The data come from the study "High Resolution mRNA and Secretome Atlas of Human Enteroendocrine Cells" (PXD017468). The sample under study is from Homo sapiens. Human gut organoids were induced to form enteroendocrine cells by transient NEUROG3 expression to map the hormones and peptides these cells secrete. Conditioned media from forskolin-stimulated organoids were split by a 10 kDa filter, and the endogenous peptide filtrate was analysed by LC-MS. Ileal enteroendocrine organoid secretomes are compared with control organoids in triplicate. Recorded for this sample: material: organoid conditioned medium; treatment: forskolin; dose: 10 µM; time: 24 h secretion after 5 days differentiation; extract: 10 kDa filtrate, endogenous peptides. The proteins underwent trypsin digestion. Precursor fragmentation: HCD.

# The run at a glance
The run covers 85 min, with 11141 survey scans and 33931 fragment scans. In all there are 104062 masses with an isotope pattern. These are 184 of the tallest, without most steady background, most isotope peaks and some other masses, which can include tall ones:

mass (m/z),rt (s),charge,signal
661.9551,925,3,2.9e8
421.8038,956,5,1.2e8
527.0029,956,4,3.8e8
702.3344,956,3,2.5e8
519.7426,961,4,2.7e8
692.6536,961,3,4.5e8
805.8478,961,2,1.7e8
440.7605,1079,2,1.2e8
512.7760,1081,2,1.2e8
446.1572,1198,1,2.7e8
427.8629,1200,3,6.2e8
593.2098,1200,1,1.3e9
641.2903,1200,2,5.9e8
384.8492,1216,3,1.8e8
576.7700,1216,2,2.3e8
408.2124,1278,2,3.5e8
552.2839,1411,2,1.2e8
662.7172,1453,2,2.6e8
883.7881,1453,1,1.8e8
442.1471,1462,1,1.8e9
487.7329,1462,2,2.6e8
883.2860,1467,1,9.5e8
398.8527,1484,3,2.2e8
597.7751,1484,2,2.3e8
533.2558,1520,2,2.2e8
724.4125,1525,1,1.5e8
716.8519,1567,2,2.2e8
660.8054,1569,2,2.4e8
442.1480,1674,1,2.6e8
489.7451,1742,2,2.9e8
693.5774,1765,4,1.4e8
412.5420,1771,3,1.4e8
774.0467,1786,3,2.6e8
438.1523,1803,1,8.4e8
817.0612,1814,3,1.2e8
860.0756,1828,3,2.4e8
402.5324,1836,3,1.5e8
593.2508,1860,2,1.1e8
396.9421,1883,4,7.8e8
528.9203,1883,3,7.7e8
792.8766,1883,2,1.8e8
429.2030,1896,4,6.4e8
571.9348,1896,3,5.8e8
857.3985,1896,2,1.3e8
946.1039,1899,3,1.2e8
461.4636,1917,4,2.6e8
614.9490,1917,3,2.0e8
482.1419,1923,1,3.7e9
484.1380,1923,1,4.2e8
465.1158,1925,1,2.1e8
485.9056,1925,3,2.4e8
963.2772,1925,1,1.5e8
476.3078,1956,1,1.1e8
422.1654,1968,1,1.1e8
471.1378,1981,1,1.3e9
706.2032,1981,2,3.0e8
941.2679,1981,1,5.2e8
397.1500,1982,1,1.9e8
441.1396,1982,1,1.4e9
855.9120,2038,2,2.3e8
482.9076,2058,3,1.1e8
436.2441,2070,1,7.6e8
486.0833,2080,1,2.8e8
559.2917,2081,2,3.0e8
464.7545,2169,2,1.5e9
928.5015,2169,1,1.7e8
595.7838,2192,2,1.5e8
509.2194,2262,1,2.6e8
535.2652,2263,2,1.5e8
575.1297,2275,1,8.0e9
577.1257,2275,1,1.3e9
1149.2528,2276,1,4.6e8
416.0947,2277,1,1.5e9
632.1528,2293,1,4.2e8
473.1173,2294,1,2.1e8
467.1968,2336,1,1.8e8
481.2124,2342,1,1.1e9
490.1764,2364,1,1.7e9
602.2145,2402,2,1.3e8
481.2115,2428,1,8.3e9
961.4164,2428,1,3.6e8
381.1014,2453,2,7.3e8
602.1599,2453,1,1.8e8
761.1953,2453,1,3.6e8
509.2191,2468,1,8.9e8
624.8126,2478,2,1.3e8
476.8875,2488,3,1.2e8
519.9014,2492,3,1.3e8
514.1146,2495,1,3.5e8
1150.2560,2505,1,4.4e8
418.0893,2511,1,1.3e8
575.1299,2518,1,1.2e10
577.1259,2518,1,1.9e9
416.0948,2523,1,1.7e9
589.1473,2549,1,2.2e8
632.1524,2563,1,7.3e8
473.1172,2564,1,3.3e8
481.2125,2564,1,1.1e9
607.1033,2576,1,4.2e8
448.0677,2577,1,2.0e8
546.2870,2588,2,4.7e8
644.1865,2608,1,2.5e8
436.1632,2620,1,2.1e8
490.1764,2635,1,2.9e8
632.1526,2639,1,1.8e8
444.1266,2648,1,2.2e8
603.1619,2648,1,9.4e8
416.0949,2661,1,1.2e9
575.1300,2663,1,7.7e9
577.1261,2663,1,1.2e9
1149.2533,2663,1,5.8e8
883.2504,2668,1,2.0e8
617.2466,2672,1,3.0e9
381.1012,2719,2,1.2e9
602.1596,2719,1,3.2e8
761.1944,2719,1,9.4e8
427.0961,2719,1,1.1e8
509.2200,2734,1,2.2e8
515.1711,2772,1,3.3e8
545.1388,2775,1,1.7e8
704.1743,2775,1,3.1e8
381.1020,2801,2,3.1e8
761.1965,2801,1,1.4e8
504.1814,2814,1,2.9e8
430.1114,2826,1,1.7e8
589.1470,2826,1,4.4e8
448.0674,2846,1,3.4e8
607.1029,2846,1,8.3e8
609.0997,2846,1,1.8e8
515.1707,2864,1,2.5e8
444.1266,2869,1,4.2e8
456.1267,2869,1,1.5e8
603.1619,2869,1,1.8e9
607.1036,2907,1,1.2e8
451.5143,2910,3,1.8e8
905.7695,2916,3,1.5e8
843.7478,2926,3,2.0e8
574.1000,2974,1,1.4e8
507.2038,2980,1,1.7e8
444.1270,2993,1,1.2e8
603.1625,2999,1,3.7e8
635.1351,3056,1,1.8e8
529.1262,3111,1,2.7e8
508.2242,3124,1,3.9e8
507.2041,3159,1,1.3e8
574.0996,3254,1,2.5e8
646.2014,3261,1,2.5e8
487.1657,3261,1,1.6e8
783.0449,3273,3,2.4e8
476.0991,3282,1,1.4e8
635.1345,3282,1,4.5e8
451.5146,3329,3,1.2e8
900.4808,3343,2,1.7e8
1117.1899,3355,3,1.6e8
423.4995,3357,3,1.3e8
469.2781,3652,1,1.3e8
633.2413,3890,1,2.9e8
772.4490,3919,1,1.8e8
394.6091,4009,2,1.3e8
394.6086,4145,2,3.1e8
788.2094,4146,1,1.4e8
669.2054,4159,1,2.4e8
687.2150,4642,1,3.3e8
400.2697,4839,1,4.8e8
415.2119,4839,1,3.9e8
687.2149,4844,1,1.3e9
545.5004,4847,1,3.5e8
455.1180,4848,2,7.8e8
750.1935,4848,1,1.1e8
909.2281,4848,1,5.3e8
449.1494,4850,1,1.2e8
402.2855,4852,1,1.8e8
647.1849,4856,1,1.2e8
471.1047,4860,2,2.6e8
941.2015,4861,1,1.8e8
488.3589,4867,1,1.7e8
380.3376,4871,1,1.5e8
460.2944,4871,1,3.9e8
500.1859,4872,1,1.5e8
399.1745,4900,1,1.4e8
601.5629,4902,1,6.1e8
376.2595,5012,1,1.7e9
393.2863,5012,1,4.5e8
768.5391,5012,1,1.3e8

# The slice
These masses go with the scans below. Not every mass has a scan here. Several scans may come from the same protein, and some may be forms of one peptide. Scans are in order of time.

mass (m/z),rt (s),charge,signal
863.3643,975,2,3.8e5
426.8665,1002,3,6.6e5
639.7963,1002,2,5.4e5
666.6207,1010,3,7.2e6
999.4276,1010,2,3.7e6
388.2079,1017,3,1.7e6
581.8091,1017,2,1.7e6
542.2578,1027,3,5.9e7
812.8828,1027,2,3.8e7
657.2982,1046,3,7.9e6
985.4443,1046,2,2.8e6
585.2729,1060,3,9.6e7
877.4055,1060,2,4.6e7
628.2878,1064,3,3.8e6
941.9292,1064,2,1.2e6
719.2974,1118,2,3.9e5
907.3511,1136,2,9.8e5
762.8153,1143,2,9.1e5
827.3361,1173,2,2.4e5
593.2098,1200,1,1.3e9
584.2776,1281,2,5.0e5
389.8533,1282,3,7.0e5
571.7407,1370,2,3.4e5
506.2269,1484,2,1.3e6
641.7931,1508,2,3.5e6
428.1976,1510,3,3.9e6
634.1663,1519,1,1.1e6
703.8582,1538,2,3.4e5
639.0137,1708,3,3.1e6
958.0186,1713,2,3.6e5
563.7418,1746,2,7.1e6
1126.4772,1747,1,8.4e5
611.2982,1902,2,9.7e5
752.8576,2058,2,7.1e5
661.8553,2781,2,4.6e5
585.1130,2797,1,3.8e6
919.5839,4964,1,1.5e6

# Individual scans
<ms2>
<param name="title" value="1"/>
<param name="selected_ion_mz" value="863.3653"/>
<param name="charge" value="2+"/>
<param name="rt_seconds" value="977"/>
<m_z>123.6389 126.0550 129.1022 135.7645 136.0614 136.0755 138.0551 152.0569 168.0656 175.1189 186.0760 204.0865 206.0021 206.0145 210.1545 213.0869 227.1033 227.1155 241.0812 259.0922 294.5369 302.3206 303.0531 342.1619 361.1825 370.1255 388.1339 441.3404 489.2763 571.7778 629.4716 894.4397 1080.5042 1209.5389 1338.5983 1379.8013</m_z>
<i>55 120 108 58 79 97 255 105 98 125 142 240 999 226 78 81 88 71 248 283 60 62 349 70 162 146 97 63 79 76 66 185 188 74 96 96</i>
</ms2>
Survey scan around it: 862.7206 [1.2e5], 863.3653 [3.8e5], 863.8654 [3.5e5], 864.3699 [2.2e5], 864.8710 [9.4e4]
Identified fragments: 175.1189 (y_1) | 361.1825 (y_3) | 489.2763 (y_4) | 894.4397 (y_7) | 1080.5042 (y_9) | 1209.5389 (y_10) | 1338.5983 (y_11) | 259.0922 (b_2) | 388.1339 (b_3) | 241.0812 (b_2-18) | 370.1255 (b_3-18) | 136.0755 (immonium Y)
Matches:
  EEEEEGENYQKGER (confidence 99%)

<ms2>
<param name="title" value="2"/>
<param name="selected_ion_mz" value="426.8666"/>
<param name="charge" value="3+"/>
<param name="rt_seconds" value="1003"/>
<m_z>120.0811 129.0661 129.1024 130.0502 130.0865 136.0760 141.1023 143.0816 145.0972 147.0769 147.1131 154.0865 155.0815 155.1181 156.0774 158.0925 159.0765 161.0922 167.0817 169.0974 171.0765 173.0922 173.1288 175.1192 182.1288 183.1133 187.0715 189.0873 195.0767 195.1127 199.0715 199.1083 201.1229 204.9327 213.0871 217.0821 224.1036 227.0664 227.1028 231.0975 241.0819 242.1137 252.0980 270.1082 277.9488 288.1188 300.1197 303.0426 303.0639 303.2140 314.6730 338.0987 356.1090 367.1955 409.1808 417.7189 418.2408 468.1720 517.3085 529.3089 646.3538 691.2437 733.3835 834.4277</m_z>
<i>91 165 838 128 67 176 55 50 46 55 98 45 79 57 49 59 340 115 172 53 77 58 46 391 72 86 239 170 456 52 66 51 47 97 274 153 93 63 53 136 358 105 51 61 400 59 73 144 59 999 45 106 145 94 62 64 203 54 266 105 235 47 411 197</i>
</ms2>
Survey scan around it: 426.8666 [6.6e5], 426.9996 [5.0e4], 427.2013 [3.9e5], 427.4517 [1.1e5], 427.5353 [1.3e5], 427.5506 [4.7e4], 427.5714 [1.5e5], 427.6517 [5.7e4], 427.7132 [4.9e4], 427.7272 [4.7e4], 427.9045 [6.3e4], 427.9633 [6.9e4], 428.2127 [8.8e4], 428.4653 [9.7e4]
Identified fragments: 175.1192 (y_1) | 303.2140 (y_2) | 418.2408 (y_3) | 517.3085 (y_4) | 646.3538 (y_5) | 733.3835 (y_6) | 367.1955 (y_6^2) | 834.4277 (y_7) | 417.7189 (y_7^2) | 158.0925 (y_1-17) | 314.6730 (y_5-18^2) | 241.0819 (b_2-18) | 356.1090 (b_3-18) | 231.0975 (a_2) | 270.1082 (internal DAT-18) | 288.1188 (internal DAT)
Matches:
  EEDATSEVDKR (confidence 99%)

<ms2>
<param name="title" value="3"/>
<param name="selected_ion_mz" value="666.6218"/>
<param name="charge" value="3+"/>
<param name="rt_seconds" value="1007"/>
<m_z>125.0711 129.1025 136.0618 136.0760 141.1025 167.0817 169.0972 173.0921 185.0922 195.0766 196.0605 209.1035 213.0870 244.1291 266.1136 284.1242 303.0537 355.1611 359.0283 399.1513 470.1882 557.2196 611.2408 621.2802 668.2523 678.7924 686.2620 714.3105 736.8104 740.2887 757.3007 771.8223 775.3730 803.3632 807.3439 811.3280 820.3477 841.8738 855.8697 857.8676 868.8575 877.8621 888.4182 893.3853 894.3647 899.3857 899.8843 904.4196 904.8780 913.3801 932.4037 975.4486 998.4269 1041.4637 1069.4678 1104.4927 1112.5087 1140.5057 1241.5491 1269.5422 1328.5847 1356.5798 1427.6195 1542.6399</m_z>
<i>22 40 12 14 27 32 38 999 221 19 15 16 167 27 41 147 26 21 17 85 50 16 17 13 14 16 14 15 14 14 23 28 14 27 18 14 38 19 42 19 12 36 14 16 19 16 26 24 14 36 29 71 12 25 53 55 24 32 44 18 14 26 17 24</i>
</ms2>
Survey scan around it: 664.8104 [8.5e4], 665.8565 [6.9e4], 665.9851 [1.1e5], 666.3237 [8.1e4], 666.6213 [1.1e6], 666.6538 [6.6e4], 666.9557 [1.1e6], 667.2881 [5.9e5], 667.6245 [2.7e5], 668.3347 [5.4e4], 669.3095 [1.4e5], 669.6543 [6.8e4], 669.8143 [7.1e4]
Identified fragments: 173.0921 (y_2) | 244.1291 (y_3) | 888.4182 (y_10) | 975.4486 (y_11) | 1104.4927 (y_12) | 1241.5491 (y_13) | 621.2802 (y_13^2) | 857.8676 (y_18^2) | 893.3853 (y_19^2) | 213.0870 (b_2) | 284.1242 (b_3) | 399.1513 (b_4) | 470.1882 (b_5) | 557.2196 (b_6) | 686.2620 (b_7) | 757.3007 (b_8) | 894.3647 (b_9) | 877.8621 (b_18^2) | 913.3801 (b_19^2) | 195.0766 (b_2-18) | 266.1136 (b_3-18) | 668.2523 (b_7-18) | 868.8575 (b_18-18^2) | 904.8780 (b_19-17^2) | 185.0922 (a_2) | 141.1025 (internal PA-28) | 169.0972 (internal PA) | 209.1035 (internal AH) | 355.1611 (internal PADA)
Matches:
  DPADASEAHESSSRGEAGAPG (confidence 99%)

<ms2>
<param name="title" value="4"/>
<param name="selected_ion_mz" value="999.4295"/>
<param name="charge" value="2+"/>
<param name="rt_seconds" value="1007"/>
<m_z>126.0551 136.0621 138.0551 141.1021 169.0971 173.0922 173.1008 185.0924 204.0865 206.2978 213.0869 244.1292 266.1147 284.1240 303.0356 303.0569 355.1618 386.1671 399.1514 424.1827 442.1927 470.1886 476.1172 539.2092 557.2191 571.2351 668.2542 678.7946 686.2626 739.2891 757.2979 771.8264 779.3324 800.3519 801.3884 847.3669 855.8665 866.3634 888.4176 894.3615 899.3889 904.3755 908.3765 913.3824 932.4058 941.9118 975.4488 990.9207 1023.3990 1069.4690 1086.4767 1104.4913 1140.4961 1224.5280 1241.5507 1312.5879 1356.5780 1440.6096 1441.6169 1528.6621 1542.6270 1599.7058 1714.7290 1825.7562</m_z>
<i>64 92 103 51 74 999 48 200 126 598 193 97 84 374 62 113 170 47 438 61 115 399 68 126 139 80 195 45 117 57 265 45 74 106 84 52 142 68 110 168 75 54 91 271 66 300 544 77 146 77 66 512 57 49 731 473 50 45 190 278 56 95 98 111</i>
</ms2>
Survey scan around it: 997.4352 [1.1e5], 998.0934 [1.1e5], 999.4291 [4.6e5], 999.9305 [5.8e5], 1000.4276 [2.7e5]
The same neutral mass as scan 3, at another charge and at about the same time. Shared peaks include that scan's b_9, b_19^2, y_2, y_3, y_10, y_11, y_12 and y_13.
Identified fragments: 173.0922 (y_2) | 244.1292 (y_3) | 801.3884 (y_9) | 888.4176 (y_10) | 975.4488 (y_11) | 1104.4913 (y_12) | 1241.5507 (y_13) | 1312.5879 (y_14) | 1528.6621 (y_16) | 1599.7058 (y_17) | 800.3519 (y_17^2) | 1714.7290 (y_18) | 941.9118 (y_20^2) | 213.0869 (b_2) | 284.1240 (b_3) | 399.1514 (b_4) | 470.1886 (b_5) | 557.2191 (b_6) | 686.2626 (b_7) | 757.2979 (b_8) | 894.3615 (b_9) | 1023.3990 (b_10) | 1440.6096 (b_14) | 1825.7562 (b_19) | 913.3824 (b_19^2) | 1086.4767 (y_12-18) | 1224.5280 (y_13-17) | 266.1147 (b_3-18) | 539.2092 (b_6-18) | 668.2542 (b_7-18) | 739.2891 (b_8-18) | 904.3755 (b_19-18^2) | 185.0924 (a_2) | 442.1927 (a_5) | 866.3634 (a_9) | 990.9207 (precursor-17^2) | 141.1021 (internal PA-28) | 169.0971 (internal PA) | 355.1618 (internal PADA) | 571.2351 (internal PADASE)
Matches:
  DPADASEAHESSSRGEAGAPG (confidence 99%)

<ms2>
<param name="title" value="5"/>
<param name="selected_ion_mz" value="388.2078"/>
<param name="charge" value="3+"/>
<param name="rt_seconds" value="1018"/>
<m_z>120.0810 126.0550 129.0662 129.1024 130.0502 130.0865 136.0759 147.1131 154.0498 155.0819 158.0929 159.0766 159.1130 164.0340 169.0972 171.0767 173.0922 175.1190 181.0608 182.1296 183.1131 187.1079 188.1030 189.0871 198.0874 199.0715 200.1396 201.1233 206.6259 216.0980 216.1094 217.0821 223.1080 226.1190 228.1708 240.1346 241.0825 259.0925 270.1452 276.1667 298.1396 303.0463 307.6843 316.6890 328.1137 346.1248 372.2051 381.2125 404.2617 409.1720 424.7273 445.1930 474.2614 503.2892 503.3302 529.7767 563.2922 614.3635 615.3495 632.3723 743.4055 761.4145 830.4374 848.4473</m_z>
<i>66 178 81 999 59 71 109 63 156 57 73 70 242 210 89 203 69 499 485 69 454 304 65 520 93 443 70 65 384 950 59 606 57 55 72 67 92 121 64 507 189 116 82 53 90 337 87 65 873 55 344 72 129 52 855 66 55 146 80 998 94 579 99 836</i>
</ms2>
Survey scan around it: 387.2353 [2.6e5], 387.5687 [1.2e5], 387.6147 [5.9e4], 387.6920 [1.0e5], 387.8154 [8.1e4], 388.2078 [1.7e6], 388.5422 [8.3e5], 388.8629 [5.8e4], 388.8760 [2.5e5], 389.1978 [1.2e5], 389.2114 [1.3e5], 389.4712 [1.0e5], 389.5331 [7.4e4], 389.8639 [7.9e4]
Identified fragments: 175.1190 (y_1) | 276.1667 (y_2) | 404.2617 (y_3) | 503.3302 (y_4) | 632.3723 (y_5) | 316.6890 (y_5^2) | 761.4145 (y_6) | 381.2125 (y_6^2) | 848.4473 (y_7) | 424.7273 (y_7^2) | 474.2614 (y_8^2) | 216.0980 (b_2) | 158.0929 (y_1-17) | 614.3635 (y_5-18) | 615.3495 (y_5-17) | 307.6843 (y_5-18^2) | 743.4055 (y_6-18) | 372.2051 (y_6-18^2) | 830.4374 (y_7-18) | 529.7767 (y_9-17^2) | 198.0874 (b_2-18) | 199.0715 (b_2-17) | 298.1396 (b_3-17) | 188.1030 (a_2) | 159.1130 (internal VS-28) | 169.0972 (internal VS-18) | 187.1079 (internal VS) | 189.0871 (internal SE-28) | 217.0821 (internal SE) | 228.1708 (internal VK) | 241.0825 (internal EE-18) | 259.0925 (internal EE) | 328.1137 (internal SEE-18) | 346.1248 (internal SEE) | 445.1930 (internal VSEE)
Matches:
  SQVSEEVKTR (confidence 99%)

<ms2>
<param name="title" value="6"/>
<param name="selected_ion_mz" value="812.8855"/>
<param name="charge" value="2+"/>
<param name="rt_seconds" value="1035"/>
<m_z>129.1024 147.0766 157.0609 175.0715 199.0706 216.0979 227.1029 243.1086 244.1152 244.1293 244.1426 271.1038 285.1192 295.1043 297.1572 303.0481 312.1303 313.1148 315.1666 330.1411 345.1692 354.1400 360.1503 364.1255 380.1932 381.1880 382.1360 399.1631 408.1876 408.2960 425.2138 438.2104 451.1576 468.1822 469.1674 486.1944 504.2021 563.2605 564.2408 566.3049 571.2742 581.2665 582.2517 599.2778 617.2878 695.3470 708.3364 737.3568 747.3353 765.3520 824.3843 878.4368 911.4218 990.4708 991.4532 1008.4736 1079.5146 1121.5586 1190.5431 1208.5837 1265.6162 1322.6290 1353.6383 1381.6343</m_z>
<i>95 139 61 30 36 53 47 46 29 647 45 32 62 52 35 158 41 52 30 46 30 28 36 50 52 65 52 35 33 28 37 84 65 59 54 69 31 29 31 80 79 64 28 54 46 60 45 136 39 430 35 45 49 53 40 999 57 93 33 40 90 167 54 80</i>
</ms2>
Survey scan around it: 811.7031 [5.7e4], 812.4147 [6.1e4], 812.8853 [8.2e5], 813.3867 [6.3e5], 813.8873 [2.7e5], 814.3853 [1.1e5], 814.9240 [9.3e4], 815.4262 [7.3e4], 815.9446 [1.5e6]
Identified fragments: 147.0766 (y_1) | 244.1293 (y_2) | 381.1880 (y_3) | 438.2104 (y_4) | 566.3049 (y_5) | 695.3470 (y_6) | 824.3843 (y_7) | 911.4218 (y_8) | 1008.4736 (y_9) | 1121.5586 (y_10) | 1208.5837 (y_11) | 1265.6162 (y_12) | 1322.6290 (y_13) | 175.0715 (b_2) | 360.1503 (b_4) | 504.2021 (b_6) | 617.2878 (b_7) | 1381.6343 (b_14) | 227.1029 (y_2-17) | 990.4708 (y_9-18) | 991.4532 (y_9-17) | 157.0609 (b_2-18) | 285.1192 (b_3-18) | 399.1631 (b_5-18) | 486.1944 (b_6-18) | 599.2778 (b_7-18) | 1353.6383 (a_14) | 216.0979 (internal SQ) | 243.1086 (internal QGG) | 297.1572 (internal EKG-18) | 315.1666 (internal EKG) | 330.1411 (internal SQGG) | 571.2742 (internal PSEEK)
Matches:
  SSQGGSLPSEEKGHPQ (confidence 99%)

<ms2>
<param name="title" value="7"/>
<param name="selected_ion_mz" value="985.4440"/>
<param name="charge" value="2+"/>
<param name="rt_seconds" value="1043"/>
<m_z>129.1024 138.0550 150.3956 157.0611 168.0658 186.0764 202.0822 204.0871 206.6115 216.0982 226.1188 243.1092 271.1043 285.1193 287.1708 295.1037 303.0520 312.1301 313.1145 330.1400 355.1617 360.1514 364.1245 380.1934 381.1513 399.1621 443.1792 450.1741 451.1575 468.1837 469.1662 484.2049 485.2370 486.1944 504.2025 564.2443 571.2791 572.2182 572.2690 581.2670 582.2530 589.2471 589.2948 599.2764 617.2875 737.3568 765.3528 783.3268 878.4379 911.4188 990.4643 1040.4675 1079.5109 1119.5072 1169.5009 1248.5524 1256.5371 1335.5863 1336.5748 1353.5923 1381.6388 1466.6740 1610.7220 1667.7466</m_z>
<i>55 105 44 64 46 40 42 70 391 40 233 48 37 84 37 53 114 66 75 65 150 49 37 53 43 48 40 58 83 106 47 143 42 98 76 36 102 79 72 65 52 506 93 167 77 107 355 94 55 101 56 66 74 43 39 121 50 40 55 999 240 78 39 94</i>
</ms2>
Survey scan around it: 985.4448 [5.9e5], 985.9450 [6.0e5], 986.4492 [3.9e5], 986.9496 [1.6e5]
Relative to scan 6, the neutral mass is about 345.12 Da heavier. Shared peaks include scan 6's b_4, b_6, b_7 and b_14. Shifted by that mass: that scan's y_2 to 589.2471 (y_5 here), y_4 to 783.3268 (y_7 here), y_5 to 911.4188 (y_8 here), y_6 to 1040.4675 (y_9 here), y_7 to 1169.5009 (y_10 here).
Identified fragments: 589.2471 (y_5) | 783.3268 (y_7) | 911.4188 (y_8) | 1040.4675 (y_9) | 1169.5009 (y_10) | 1256.5371 (y_11) | 1353.5923 (y_12) | 1466.6740 (y_13) | 1610.7220 (y_15) | 1667.7466 (y_16) | 360.1514 (b_4) | 504.2025 (b_6) | 617.2875 (b_7) | 1381.6388 (b_14) | 572.2182 (y_5-17) | 1335.5863 (y_12-18) | 1336.5748 (y_12-17) | 157.0611 (b_2-18) | 285.1193 (b_3-18) | 399.1621 (b_5-18) | 486.1944 (b_6-18) | 599.2764 (b_7-18) | 589.2948 (a_7) | 202.0822 (internal GGS) | 216.0982 (internal SQ) | 226.1188 (internal PQ) | 243.1092 (internal QGG) | 330.1400 (internal SQGG) | 355.1617 (internal PQE) | 443.1792 (internal PSEE) | 484.2049 (internal PQEE)
Matches:
  SSQGGSLPSEEKGHPQEES (confidence 99%)

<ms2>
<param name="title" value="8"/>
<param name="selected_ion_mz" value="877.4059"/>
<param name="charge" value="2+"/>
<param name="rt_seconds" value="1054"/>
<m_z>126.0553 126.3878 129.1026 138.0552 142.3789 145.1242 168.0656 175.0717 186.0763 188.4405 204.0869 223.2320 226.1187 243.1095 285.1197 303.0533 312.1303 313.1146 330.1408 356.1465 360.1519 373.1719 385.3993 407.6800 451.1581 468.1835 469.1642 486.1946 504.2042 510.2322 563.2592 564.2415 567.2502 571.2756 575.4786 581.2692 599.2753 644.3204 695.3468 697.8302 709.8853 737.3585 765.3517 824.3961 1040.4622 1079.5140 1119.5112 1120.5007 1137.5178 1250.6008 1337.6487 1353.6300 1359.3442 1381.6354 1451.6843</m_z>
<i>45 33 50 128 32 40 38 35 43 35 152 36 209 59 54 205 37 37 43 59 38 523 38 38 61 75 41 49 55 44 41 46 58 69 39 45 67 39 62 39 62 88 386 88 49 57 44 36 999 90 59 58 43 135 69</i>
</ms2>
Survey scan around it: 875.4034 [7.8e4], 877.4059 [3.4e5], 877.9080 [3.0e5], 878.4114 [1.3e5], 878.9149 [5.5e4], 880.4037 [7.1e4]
Against scan 6, this peptide measures about 129.04 Da heavier. Shared peaks include that scan's b_2, b_4, b_6 and b_14. Moved by the same mass: that scan's y_2 to 373.1719 (y_3 here), y_3 to 510.2322 (y_4 here), y_4 to 567.2502 (y_5 here), y_5 to 695.3468 (y_6 here), y_6 to 824.3961 (y_7 here).
Identified fragments: 373.1719 (y_3) | 510.2322 (y_4) | 567.2502 (y_5) | 695.3468 (y_6) | 824.3961 (y_7) | 1040.4622 (y_9) | 1137.5178 (y_10) | 1250.6008 (y_11) | 1337.6487 (y_12) | 697.8302 (y_13^2) | 1451.6843 (y_14) | 175.0717 (b_2) | 360.1519 (b_4) | 504.2042 (b_6) | 1381.6354 (b_14) | 356.1465 (y_3-17) | 1119.5112 (y_10-18) | 1120.5007 (y_10-17) | 285.1197 (b_3-18) | 486.1946 (b_6-18) | 599.2753 (b_7-18) | 226.1187 (internal PQ) | 243.1095 (internal QGG) | 330.1408 (internal SQGG) | 571.2756 (internal PSEEK)
Matches:
  SSQGGSLPSEEKGHPQE (confidence 99%)

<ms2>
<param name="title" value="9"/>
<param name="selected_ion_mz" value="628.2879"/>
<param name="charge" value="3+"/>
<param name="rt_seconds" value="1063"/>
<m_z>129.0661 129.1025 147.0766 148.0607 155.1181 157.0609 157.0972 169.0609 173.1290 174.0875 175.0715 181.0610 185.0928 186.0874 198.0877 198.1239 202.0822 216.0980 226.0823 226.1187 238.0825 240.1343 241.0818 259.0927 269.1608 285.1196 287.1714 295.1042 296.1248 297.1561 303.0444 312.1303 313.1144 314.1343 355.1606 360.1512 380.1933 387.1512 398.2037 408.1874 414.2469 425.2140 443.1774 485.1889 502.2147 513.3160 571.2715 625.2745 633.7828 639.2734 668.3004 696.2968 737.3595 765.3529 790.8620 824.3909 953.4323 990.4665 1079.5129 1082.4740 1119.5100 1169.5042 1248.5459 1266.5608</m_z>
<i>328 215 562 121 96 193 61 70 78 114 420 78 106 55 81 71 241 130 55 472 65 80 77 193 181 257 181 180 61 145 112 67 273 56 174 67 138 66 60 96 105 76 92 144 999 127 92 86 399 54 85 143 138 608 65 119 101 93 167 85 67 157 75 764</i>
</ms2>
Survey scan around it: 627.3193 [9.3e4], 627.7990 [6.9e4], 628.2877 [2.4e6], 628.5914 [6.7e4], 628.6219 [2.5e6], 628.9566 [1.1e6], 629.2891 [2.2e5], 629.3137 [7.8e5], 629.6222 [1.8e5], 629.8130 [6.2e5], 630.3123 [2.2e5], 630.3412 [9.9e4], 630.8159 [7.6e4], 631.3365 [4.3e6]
Compared with scan 7, this peptide measures about 87.03 Da lighter. The peaks in common include that scan's b_4. Moved by the same mass: that scan's y_5 to 502.2147 (y_4 here), y_7 to 696.2968 (y_6 here), y_8 to 824.3909 (y_7 here), y_9 to 953.4323 (y_8 here), y_10 to 1082.4740 (y_9 here).
Identified fragments: 148.0607 (y_1) | 502.2147 (y_4) | 639.2734 (y_5) | 696.2968 (y_6) | 824.3909 (y_7) | 953.4323 (y_8) | 1082.4740 (y_9) | 1169.5042 (y_10) | 1266.5608 (y_11) | 633.7828 (y_11^2) | 790.8620 (y_15^2) | 175.0715 (b_2) | 360.1512 (b_4) | 259.0927 (y_2-18) | 387.1512 (y_3-18) | 485.1889 (y_4-17) | 1248.5459 (y_11-18) | 625.2745 (y_11-17^2) | 157.0609 (b_2-18) | 285.1196 (b_3-18) | 147.0766 (a_2) | 157.0972 (internal PS-28) | 185.0928 (internal PS) | 186.0874 (internal QG) | 198.0877 (internal SQ-18) | 198.1239 (internal PQ-28) | 202.0822 (internal GGS) | 216.0980 (internal SQ) | 226.1187 (internal PQ) | 296.1248 (internal PSE-18) | 314.1343 (internal PSE) | 355.1606 (internal PQE) | 443.1774 (internal PSEE) | 571.2715 (internal PSEEK)
Matches:
  SSQGGSLPSEEKGHPQEE (confidence 99%)

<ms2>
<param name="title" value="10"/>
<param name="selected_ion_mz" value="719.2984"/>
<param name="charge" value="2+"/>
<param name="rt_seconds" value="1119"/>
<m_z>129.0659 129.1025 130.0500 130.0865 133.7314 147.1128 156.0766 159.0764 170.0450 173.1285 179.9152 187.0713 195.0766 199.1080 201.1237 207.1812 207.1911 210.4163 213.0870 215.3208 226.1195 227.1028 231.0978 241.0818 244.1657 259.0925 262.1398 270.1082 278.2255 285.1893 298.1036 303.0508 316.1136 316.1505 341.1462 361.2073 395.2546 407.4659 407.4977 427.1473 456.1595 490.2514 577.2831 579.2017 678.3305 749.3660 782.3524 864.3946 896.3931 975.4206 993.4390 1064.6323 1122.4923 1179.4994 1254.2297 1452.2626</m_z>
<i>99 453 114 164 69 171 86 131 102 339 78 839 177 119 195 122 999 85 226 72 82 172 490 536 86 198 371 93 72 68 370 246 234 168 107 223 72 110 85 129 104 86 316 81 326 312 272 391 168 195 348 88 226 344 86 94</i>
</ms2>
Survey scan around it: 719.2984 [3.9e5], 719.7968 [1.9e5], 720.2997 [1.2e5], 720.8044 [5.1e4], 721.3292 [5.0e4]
Identified fragments: 147.1128 (y_1) | 262.1398 (y_2) | 361.2073 (y_3) | 490.2514 (y_4) | 577.2831 (y_5) | 678.3305 (y_6) | 749.3660 (y_7) | 864.3946 (y_8) | 993.4390 (y_9) | 1179.4994 (y_11) | 259.0925 (b_2) | 316.1136 (b_3) | 129.1025 (y_1-18) | 130.0865 (y_1-17) | 975.4206 (y_9-18) | 241.0818 (b_2-18) | 298.1036 (b_3-18) | 427.1473 (b_4-18) | 231.0978 (a_2) | 159.0764 (internal EG-28) | 187.0713 (internal EG) | 316.1505 (internal SEV)
Matches:
  EEGEEDATSEVDK (confidence 99%)

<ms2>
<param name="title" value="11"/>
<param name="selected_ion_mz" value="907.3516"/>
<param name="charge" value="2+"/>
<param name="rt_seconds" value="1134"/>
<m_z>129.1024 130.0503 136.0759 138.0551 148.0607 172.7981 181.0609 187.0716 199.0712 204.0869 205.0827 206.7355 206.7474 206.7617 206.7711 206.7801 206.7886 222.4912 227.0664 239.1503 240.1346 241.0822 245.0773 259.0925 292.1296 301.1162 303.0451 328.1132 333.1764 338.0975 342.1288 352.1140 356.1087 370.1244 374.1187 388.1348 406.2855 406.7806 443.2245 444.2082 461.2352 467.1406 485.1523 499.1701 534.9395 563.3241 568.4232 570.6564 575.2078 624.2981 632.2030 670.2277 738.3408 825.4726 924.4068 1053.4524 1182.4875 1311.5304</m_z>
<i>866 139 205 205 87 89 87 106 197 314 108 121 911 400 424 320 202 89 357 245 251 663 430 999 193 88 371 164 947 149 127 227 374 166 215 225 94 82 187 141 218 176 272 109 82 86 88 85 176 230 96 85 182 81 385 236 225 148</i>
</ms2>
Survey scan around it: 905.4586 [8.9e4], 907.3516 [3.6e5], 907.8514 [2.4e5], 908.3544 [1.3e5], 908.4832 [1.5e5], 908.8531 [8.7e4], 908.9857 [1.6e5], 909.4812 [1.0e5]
Identified fragments: 148.0607 (y_1) | 205.0827 (y_2) | 333.1764 (y_3) | 461.2352 (y_4) | 624.2981 (y_5) | 738.3408 (y_6) | 924.4068 (y_8) | 1053.4524 (y_9) | 1182.4875 (y_10) | 1311.5304 (y_11) | 245.0773 (b_2) | 374.1187 (b_3) | 632.2030 (b_5) | 130.0503 (y_1-18) | 187.0716 (y_2-18) | 443.2245 (y_4-18) | 444.2082 (y_4-17) | 227.0664 (b_2-18) | 356.1087 (b_3-18) | 485.1523 (b_4-18) | 301.1162 (internal GEN) | 370.1244 (internal EEE-18) | 388.1348 (internal EEE) | 136.0759 (immonium Y)
Matches:
  EDEEEEEGENYQKGE (confidence 99%)

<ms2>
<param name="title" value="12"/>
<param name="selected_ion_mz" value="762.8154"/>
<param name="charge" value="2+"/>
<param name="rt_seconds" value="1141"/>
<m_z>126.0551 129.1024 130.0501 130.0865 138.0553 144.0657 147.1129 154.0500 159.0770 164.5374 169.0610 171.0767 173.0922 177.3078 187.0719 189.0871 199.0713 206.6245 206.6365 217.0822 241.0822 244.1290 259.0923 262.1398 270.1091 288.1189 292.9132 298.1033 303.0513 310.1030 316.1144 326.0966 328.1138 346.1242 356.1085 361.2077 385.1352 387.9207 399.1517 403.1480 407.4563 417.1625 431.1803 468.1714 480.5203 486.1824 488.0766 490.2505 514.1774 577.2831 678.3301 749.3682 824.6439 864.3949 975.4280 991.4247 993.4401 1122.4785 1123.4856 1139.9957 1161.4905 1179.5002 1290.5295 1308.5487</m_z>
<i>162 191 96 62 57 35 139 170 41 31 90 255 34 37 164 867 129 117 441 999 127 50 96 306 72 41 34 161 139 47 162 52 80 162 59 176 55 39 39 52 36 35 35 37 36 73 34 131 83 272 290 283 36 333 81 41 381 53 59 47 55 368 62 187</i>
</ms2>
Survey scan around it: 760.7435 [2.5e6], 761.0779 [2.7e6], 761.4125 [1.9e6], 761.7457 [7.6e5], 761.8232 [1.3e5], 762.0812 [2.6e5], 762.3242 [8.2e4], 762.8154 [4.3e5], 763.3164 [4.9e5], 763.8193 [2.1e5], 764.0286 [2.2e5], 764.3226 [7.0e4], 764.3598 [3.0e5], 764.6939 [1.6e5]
Compared with scan 10, the neutral mass is about 87.03 Da heavier. The peaks in common include scan 10's y_3, y_4, y_5, y_6, y_7, y_8, y_9 and y_11. Shifted by that mass: that scan's b_2 to 346.1242 (b_3 here), b_3 to 403.1480 (b_4 here).
Identified fragments: 147.1129 (y_1) | 262.1398 (y_2) | 361.2077 (y_3) | 490.2505 (y_4) | 577.2831 (y_5) | 678.3301 (y_6) | 749.3682 (y_7) | 864.3949 (y_8) | 993.4401 (y_9) | 1122.4785 (y_10) | 1179.5002 (y_11) | 1308.5487 (y_12) | 217.0822 (b_2) | 346.1242 (b_3) | 403.1480 (b_4) | 129.1024 (y_1-18) | 130.0865 (y_1-17) | 244.1290 (y_2-18) | 975.4280 (y_9-18) | 1161.4905 (y_11-18) | 1290.5295 (y_12-18) | 199.0713 (b_2-18) | 328.1138 (b_3-18) | 385.1352 (b_4-18) | 514.1774 (b_5-18) | 189.0871 (a_2) | 159.0770 (internal EG-28) | 169.0610 (internal EG-18) | 173.0922 (internal AT) | 187.0719 (internal EG) | 241.0822 (internal EE-18) | 259.0923 (internal EE) | 270.1091 (internal DAT-18) | 288.1189 (internal DAT) | 298.1033 (internal EEG-18) | 316.1144 (internal EEG) | 417.1625 (internal EDAT) | 431.1803 (internal SEVD) | 1123.4856 (y_10 isotope)
Matches:
  SEEGEEDATSEVDK (confidence 99%)

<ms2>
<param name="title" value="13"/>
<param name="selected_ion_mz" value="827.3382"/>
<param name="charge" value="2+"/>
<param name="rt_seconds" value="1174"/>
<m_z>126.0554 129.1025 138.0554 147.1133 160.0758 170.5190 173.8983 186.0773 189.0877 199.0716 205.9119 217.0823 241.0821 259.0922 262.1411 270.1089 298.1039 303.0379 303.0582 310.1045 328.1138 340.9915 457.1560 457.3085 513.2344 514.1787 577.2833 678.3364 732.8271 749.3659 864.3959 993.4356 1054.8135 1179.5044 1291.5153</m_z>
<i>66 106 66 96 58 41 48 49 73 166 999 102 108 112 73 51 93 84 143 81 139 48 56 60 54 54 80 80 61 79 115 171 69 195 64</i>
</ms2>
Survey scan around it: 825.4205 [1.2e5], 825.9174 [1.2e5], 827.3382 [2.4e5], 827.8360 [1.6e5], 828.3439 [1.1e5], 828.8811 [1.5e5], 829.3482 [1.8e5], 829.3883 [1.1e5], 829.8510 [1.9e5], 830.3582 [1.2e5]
Against scan 12, the neutral mass is about 129.05 Da heavier. Shared peaks include scan 12's y_1, y_2, y_5, y_6, y_7, y_8, y_9 and y_11.
Identified fragments: 147.1133 (y_1) | 262.1411 (y_2) | 577.2833 (y_5) | 678.3364 (y_6) | 749.3659 (y_7) | 864.3959 (y_8) | 993.4356 (y_9) | 1179.5044 (y_11) | 217.0823 (b_2) | 129.1025 (y_1-18) | 1291.5153 (y_12-17) | 199.0716 (b_2-18) | 328.1138 (b_3-18) | 457.1560 (b_4-18) | 514.1787 (b_5-18) | 189.0877 (a_2)
Matches:
  ESEEGEEDATSEVDK (confidence 99%)

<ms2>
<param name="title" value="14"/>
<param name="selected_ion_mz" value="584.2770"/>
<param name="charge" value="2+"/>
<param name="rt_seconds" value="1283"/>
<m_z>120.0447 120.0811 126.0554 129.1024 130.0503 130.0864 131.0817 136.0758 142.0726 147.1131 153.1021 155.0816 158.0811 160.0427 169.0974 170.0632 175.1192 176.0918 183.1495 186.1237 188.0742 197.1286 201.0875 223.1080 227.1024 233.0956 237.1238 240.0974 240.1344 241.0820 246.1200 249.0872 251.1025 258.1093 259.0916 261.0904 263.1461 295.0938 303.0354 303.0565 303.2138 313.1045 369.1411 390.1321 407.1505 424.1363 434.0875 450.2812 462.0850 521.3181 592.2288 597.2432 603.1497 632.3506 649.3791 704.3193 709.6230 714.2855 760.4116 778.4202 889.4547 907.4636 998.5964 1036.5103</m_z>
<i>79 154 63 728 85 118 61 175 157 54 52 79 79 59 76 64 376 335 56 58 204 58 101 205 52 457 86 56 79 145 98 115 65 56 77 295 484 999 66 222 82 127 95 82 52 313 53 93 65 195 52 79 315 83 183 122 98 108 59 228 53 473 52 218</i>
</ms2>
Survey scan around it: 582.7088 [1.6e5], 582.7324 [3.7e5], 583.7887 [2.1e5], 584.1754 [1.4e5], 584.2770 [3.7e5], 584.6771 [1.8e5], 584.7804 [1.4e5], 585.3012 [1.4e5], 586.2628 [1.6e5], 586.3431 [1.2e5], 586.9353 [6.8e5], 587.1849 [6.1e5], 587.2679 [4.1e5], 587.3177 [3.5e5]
Identified fragments: 175.1192 (y_1) | 303.2138 (y_2) | 450.2812 (y_3) | 521.3181 (y_4) | 649.3791 (y_5) | 778.4202 (y_6) | 907.4636 (y_7) | 1036.5103 (y_8) | 261.0904 (b_2) | 390.1321 (b_3) | 632.3506 (y_5-17) | 760.4116 (y_6-18) | 889.4547 (y_7-18) | 233.0956 (a_2) | 120.0811 (immonium F)
Matches:
  MEEEQAFKR (confidence 99%)

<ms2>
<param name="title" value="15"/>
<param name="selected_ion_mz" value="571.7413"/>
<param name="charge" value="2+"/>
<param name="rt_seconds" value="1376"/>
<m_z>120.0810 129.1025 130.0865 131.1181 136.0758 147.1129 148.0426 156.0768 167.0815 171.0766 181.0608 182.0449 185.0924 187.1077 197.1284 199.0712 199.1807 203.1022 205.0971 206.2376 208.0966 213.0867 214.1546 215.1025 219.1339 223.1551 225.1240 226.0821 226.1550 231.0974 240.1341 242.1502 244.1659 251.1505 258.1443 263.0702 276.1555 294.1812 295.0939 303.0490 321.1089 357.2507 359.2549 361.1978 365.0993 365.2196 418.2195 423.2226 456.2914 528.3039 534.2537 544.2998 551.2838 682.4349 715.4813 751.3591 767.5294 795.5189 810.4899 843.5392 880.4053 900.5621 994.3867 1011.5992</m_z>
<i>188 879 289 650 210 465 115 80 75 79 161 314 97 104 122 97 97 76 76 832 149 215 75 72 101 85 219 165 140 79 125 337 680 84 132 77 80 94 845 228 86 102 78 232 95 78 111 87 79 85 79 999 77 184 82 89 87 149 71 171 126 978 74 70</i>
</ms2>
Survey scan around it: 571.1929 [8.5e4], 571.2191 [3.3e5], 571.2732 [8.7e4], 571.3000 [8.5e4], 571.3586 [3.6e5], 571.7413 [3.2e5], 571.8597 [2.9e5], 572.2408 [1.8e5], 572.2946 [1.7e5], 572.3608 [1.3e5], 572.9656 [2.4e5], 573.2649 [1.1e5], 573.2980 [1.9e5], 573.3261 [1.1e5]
Identified fragments: 147.1129 (y_1) | 294.1812 (y_2) | 365.2196 (y_3) | 751.3591 (y_6) | 880.4053 (y_7) | 263.0702 (b_2) | 129.1025 (y_1-18) | 130.0865 (y_1-17) | 199.0712 (b_2-64) | 120.0810 (immonium F)
Matches:
  DM(ox)EEEQAFK (confidence 75%)
  anything else (confidence 25%)

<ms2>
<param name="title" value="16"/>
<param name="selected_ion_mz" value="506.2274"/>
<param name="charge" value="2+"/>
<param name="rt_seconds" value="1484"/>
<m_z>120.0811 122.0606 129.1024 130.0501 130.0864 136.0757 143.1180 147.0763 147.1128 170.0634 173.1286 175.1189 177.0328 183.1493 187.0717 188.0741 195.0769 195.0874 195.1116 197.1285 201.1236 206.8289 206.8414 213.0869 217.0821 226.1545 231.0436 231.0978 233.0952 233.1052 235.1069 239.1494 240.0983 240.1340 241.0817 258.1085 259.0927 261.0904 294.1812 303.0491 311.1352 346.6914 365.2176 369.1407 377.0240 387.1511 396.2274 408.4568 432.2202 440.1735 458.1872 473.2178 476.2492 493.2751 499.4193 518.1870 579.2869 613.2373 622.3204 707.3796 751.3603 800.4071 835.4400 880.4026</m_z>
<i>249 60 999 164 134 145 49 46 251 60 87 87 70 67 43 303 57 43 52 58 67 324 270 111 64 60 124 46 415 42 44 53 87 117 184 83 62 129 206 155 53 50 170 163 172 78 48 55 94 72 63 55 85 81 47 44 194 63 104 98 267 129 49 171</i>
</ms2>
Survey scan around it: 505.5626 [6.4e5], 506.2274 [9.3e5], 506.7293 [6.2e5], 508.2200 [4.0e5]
Relative to scan 14, the neutral mass is about 156.10 Da lighter. Shared peaks include scan 14's b_2. Shifted by that mass: scan 14's y_2 to 147.1128 (y_1 here), y_3 to 294.1812 (y_2 here), y_4 to 365.2176 (y_3 here), y_5 to 493.2751 (y_4 here), y_6 to 622.3204 (y_5 here).
Identified fragments: 147.1128 (y_1) | 294.1812 (y_2) | 365.2176 (y_3) | 493.2751 (y_4) | 622.3204 (y_5) | 751.3603 (y_6) | 880.4026 (y_7) | 261.0904 (b_2) | 129.1024 (y_1-18) | 130.0864 (y_1-17) | 476.2492 (y_4-17) | 233.0952 (a_2) | 369.1407 (internal EEQ-18) | 387.1511 (internal EEQ) | 458.1872 (internal EEQA) | 120.0811 (immonium F)
Matches:
  MEEEQAFK (confidence 99%)

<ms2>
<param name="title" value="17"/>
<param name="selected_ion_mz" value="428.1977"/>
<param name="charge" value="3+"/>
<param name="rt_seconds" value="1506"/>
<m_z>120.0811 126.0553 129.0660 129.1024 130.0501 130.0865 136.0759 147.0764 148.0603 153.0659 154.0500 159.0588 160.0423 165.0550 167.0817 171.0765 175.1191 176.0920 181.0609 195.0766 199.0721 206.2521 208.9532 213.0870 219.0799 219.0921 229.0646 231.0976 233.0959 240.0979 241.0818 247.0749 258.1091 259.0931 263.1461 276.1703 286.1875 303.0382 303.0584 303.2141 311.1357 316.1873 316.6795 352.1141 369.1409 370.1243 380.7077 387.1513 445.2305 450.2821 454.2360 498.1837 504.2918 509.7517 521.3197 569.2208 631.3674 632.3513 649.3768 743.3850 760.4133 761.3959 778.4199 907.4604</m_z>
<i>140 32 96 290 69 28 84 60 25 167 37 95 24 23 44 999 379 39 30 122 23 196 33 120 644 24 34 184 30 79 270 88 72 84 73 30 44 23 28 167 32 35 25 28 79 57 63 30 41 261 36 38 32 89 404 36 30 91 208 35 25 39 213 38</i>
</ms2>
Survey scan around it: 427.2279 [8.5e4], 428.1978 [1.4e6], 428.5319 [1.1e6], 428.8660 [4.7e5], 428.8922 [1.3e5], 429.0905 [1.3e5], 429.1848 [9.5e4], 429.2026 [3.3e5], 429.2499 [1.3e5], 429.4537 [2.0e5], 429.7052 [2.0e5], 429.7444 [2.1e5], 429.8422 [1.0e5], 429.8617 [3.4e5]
Compared with scan 14, the neutral mass is about 115.03 Da heavier. The peaks in common include scan 14's y_1, y_2, y_3, y_4, y_5, y_6 and y_7.
Identified fragments: 175.1191 (y_1) | 303.2141 (y_2) | 450.2821 (y_3) | 521.3197 (y_4) | 649.3768 (y_5) | 778.4199 (y_6) | 907.4604 (y_7) | 454.2360 (y_7^2) | 247.0749 (b_2) | 286.1875 (y_2-17) | 504.2918 (y_4-17) | 632.3513 (y_5-17) | 316.6795 (y_5-17^2) | 760.4133 (y_6-18) | 761.3959 (y_6-17) | 380.7077 (y_6-18^2) | 445.2305 (y_7-18^2) | 509.7517 (y_8-18^2) | 229.0646 (b_2-18) | 219.0799 (a_2) | 231.0976 (internal EE-28) | 240.0979 (internal EQ-18) | 241.0818 (internal EE-18) | 258.1091 (internal EQ) | 259.0931 (internal EE) | 276.1703 (internal FK) | 369.1409 (internal EEQ-18) | 387.1513 (internal EEQ) | 120.0811 (immonium F)
Matches:
  DMEEEQAFKR (confidence 99%)

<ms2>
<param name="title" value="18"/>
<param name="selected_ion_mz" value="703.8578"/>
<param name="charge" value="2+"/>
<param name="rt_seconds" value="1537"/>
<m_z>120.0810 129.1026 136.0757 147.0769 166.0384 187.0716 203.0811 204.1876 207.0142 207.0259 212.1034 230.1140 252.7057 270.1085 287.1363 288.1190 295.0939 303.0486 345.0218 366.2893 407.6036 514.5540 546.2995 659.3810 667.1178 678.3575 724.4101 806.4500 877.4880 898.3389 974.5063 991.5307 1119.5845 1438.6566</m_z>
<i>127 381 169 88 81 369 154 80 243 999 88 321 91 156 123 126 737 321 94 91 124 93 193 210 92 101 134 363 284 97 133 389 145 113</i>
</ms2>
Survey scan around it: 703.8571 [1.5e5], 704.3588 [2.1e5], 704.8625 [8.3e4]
Identified fragments: 546.2995 (y_4) | 659.3810 (y_5) | 806.4500 (y_6) | 877.4880 (y_7) | 991.5307 (y_8) | 1119.5845 (y_9) | 187.0716 (b_2) | 288.1190 (b_3) | 129.1026 (y_1-18) | 974.5063 (y_8-17) | 270.1085 (b_3-18) | 120.0810 (immonium F)
Matches:
  GETQNAFLNERK (confidence 99%)

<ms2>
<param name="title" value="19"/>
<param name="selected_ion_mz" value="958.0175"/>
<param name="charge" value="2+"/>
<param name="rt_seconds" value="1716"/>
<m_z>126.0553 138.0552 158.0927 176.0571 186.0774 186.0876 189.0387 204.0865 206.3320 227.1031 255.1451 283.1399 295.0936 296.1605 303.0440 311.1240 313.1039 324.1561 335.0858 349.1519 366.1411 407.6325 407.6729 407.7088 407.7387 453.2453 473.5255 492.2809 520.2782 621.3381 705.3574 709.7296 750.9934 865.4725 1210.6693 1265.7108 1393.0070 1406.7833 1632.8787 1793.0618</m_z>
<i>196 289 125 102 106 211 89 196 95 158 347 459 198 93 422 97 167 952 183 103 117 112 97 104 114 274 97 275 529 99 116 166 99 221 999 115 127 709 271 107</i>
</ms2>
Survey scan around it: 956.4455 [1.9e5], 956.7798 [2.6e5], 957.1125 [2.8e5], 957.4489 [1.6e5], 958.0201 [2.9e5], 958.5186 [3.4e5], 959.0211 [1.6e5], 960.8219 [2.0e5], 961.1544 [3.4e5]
Identified fragments: 255.1451 (y_2) | 453.2453 (y_4) | 621.3381 (y_6) | 1210.6693 (y_12) | 1406.7833 (y_14) | 1632.8787 (y_16) | 865.4725 (y_17^2) | 186.0876 (b_2) | 283.1399 (b_3) | 705.3574 (b_7) | 158.0927 (a_2) | 227.1031 (internal PE) | 324.1561 (internal PPE) | 520.2782 (internal PPEPV)
Matches:
  NAPPEPVPPPRAAPAPTHV (confidence 90%)

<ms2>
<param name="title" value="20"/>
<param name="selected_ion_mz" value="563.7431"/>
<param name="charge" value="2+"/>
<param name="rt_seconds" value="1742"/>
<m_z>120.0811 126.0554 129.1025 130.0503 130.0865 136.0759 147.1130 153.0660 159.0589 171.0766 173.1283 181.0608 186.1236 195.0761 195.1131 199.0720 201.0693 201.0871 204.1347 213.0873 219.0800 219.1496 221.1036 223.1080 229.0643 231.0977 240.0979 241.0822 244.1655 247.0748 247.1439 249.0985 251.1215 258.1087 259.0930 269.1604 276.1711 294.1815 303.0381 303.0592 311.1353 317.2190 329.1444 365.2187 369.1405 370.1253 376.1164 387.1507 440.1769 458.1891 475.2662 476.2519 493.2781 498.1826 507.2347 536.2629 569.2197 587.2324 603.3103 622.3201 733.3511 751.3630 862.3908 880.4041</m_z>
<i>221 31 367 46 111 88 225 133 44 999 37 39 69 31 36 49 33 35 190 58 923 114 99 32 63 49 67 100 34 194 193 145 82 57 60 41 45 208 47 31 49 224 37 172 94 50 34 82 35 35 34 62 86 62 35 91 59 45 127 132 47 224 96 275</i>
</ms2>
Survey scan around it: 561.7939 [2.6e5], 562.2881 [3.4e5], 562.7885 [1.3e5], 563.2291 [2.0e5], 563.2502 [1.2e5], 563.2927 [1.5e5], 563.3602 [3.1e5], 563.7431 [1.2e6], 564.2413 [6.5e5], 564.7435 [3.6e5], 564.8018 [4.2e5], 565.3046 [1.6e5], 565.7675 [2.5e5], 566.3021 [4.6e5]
Against scan 16, the neutral mass is about 115.03 Da heavier. Recurring here: that scan's y_1, y_2, y_3, y_4, y_5, y_6 and y_7. Shifted by that mass: scan 16's b_2 to 376.1164 (b_3 here).
Identified fragments: 147.1130 (y_1) | 294.1815 (y_2) | 365.2187 (y_3) | 493.2781 (y_4) | 247.1439 (y_4^2) | 622.3201 (y_5) | 751.3630 (y_6) | 880.4041 (y_7) | 247.0748 (b_2) | 376.1164 (b_3) | 129.1025 (y_1-18) | 130.0865 (y_1-17) | 276.1711 (y_2-18) | 475.2662 (y_4-18) | 476.2519 (y_4-17) | 733.3511 (y_6-18) | 862.3908 (y_7-18) | 229.0643 (b_2-18) | 219.0800 (a_2) | 231.0977 (internal EE-28) | 240.0979 (internal EQ-18) | 241.0822 (internal EE-18) | 258.1087 (internal EQ) | 259.0930 (internal EE) | 311.1353 (internal EQA-18) | 329.1444 (internal EQA) | 369.1405 (internal EEQ-18) | 387.1507 (internal EEQ) | 458.1891 (internal EEQA) | 120.0811 (immonium F)
Matches:
  DMEEEQAFK (confidence 99%)

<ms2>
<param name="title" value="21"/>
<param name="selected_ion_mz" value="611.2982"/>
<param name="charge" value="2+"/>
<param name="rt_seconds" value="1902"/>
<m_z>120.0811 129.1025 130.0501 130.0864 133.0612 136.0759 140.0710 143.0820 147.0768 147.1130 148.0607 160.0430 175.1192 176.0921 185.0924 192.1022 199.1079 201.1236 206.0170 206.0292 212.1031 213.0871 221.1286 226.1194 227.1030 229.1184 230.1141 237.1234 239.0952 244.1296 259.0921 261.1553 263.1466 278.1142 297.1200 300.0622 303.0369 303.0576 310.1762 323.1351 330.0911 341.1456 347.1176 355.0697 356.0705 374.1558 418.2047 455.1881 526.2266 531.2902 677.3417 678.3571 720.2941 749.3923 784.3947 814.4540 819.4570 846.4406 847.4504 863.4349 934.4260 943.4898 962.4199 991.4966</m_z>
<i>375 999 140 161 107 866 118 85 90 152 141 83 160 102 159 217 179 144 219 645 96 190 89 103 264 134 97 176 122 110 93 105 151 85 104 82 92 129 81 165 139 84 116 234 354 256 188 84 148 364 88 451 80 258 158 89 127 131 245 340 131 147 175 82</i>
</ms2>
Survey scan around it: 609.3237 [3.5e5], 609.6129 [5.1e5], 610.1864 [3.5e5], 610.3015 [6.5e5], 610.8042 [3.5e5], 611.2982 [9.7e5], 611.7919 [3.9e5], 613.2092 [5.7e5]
Identified fragments: 175.1192 (y_1) | 418.2047 (y_3) | 531.2902 (y_4) | 678.3571 (y_5) | 749.3923 (y_6) | 863.4349 (y_7) | 991.4966 (y_8) | 213.0871 (b_2-18) | 341.1456 (b_3-18) | 455.1881 (b_4-18) | 526.2266 (b_5-18) | 120.0811 (immonium F)
Matches:
  ETQNAFLNER (confidence 99%)

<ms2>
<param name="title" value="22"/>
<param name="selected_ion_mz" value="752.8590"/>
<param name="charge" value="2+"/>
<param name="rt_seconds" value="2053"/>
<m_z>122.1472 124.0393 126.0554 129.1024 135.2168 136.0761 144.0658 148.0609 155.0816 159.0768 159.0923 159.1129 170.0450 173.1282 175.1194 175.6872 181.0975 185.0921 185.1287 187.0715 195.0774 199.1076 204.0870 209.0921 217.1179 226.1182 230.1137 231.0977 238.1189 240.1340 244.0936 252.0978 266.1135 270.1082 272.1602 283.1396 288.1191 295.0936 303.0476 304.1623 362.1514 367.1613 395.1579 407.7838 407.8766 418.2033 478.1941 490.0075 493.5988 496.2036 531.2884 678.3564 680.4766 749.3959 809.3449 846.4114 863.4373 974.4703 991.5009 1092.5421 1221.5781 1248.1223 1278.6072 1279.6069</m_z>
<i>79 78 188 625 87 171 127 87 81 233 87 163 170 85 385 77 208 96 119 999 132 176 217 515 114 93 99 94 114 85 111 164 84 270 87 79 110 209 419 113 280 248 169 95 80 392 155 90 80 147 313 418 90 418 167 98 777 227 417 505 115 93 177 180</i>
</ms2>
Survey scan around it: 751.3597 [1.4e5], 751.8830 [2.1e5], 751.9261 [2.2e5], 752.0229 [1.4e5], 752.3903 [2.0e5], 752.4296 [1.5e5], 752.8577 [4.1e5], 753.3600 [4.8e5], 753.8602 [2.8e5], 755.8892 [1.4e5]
Relative to scan 21, the neutral mass is about 283.12 Da heavier. The peaks in common include that scan's y_1, y_3, y_4, y_5, y_6, y_7 and y_8.
Identified fragments: 175.1194 (y_1) | 304.1623 (y_2) | 418.2033 (y_3) | 531.2884 (y_4) | 678.3564 (y_5) | 749.3959 (y_6) | 863.4373 (y_7) | 991.5009 (y_8) | 1092.5421 (y_9) | 1221.5781 (y_10) | 1278.6072 (y_11) | 846.4114 (y_7-17) | 974.4703 (y_8-17) | 209.0921 (b_2-18) | 266.1135 (b_3-18) | 395.1579 (b_4-18) | 496.2036 (b_5-18) | 809.3449 (b_8-18) | 199.1076 (a_2) | 155.0816 (internal PG) | 159.0768 (internal GE-28) | 187.0715 (internal GE) | 230.1137 (internal TQ) | 231.0977 (internal ET) | 244.0936 (internal NE) | 270.1082 (internal GET-18) | 288.1191 (internal GET) | 1279.6069 (y_11 isotope)
Matches:
  EPGETQNAFLNER (confidence 99%)

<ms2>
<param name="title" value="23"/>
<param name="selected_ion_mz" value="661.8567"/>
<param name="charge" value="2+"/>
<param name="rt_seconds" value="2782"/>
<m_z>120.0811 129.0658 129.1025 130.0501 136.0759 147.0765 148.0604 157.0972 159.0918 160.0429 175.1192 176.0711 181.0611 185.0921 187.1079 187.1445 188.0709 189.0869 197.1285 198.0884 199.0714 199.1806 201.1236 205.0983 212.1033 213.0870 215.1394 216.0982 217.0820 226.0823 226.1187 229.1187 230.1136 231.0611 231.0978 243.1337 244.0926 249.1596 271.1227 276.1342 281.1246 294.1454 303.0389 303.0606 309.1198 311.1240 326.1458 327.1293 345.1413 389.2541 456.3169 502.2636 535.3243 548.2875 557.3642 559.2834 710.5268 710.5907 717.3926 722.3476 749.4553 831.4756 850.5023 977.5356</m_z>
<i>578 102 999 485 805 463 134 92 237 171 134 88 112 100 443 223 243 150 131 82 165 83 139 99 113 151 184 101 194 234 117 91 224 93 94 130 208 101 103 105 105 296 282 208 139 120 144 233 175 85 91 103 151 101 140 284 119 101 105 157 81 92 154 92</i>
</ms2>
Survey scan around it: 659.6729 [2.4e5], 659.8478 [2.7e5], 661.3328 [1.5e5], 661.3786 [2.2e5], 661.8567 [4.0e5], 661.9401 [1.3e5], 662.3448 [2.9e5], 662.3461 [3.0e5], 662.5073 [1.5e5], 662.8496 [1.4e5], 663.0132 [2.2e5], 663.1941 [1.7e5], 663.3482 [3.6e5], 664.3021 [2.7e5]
Identified fragments: 147.0765 (y_1) | 294.1454 (y_2) | 535.3243 (y_4) | 749.4553 (y_6) | 850.5023 (y_7) | 244.0926 (b_2) | 345.1413 (b_3) | 129.0658 (y_1-18) | 130.0501 (y_1-17) | 276.1342 (y_2-18) | 226.0823 (b_2-18) | 327.1293 (b_3-18) | 216.0982 (a_2) | 389.2541 (internal KLF) | 456.3169 (internal TIKL) | 120.0811 (immonium F)
Matches:
  ENTQTTIKLFQ (confidence 99%)

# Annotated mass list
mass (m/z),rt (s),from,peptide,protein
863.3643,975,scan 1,EEEEEGENYQKGER,CHGB
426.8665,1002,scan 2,EEDATSEVDKR,CHGB
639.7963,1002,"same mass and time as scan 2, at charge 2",EEDATSEVDKR,CHGB
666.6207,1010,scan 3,DPADASEAHESSSRGEAGAPG,CHGB
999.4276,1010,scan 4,DPADASEAHESSSRGEAGAPG,CHGB
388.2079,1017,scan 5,SQVSEEVKTR,CHGB
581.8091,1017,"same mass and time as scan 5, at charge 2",SQVSEEVKTR,CHGB
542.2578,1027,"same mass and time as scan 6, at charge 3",SSQGGSLPSEEKGHPQ,CHGB
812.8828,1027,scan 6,SSQGGSLPSEEKGHPQ,CHGB
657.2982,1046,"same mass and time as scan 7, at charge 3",SSQGGSLPSEEKGHPQEES,CHGB
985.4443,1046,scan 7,SSQGGSLPSEEKGHPQEES,CHGB
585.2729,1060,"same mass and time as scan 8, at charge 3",SSQGGSLPSEEKGHPQE,CHGB
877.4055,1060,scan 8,SSQGGSLPSEEKGHPQE,CHGB
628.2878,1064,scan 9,SSQGGSLPSEEKGHPQEE,CHGB
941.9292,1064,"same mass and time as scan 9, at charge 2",SSQGGSLPSEEKGHPQEE,CHGB
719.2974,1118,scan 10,EEGEEDATSEVDK,CHGB
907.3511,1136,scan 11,EDEEEEEGENYQKGE,CHGB
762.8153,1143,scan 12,SEEGEEDATSEVDK,CHGB
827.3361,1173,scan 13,ESEEGEEDATSEVDK,CHGB
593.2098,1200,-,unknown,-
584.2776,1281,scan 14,MEEEQAFKR,HNRNPK
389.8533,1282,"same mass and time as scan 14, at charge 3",MEEEQAFKR,HNRNPK
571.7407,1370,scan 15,DM(ox)EEEQAFK (uncertain),"HNRNPK, if the peptide is right"
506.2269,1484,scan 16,MEEEQAFK,HNRNPK
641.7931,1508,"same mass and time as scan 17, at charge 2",DMEEEQAFKR,HNRNPK
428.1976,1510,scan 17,DMEEEQAFKR,HNRNPK
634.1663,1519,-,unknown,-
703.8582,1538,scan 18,GETQNAFLNERK,CHGB
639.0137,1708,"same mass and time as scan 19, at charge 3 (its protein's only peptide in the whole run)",NAPPEPVPPPRAAPAPTHV,VGF (rests on one peptide)
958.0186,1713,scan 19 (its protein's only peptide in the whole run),NAPPEPVPPPRAAPAPTHV,VGF (rests on one peptide)
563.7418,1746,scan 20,DMEEEQAFK,HNRNPK
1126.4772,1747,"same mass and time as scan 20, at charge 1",DMEEEQAFK,HNRNPK
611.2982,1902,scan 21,ETQNAFLNER,CHGB
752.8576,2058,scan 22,EPGETQNAFLNER,CHGB
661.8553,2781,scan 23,ENTQTTIKLFQ,HNRNPK
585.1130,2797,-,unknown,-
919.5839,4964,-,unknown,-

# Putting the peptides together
- Scans 1, 2, 3, 4, 5, 6, 7, 8, 9, 10, 11, 12, 13, 18, 21 and 22: 15 peptides of Secretogranin-1 (CHGB, P05060). These scans cover residues 88-108, 146-155, 163-178, 190-203, 262-277 and 293-311 of its 677 residues.
- Scans 14, 16, 17, 20 and 23: 5 peptides of Heterogeneous nuclear ribonucleoprotein K (HNRNPK, P61978). These scans cover residues 26-35 and 172-182 of its 463 residues. Scan 15 may belong here too.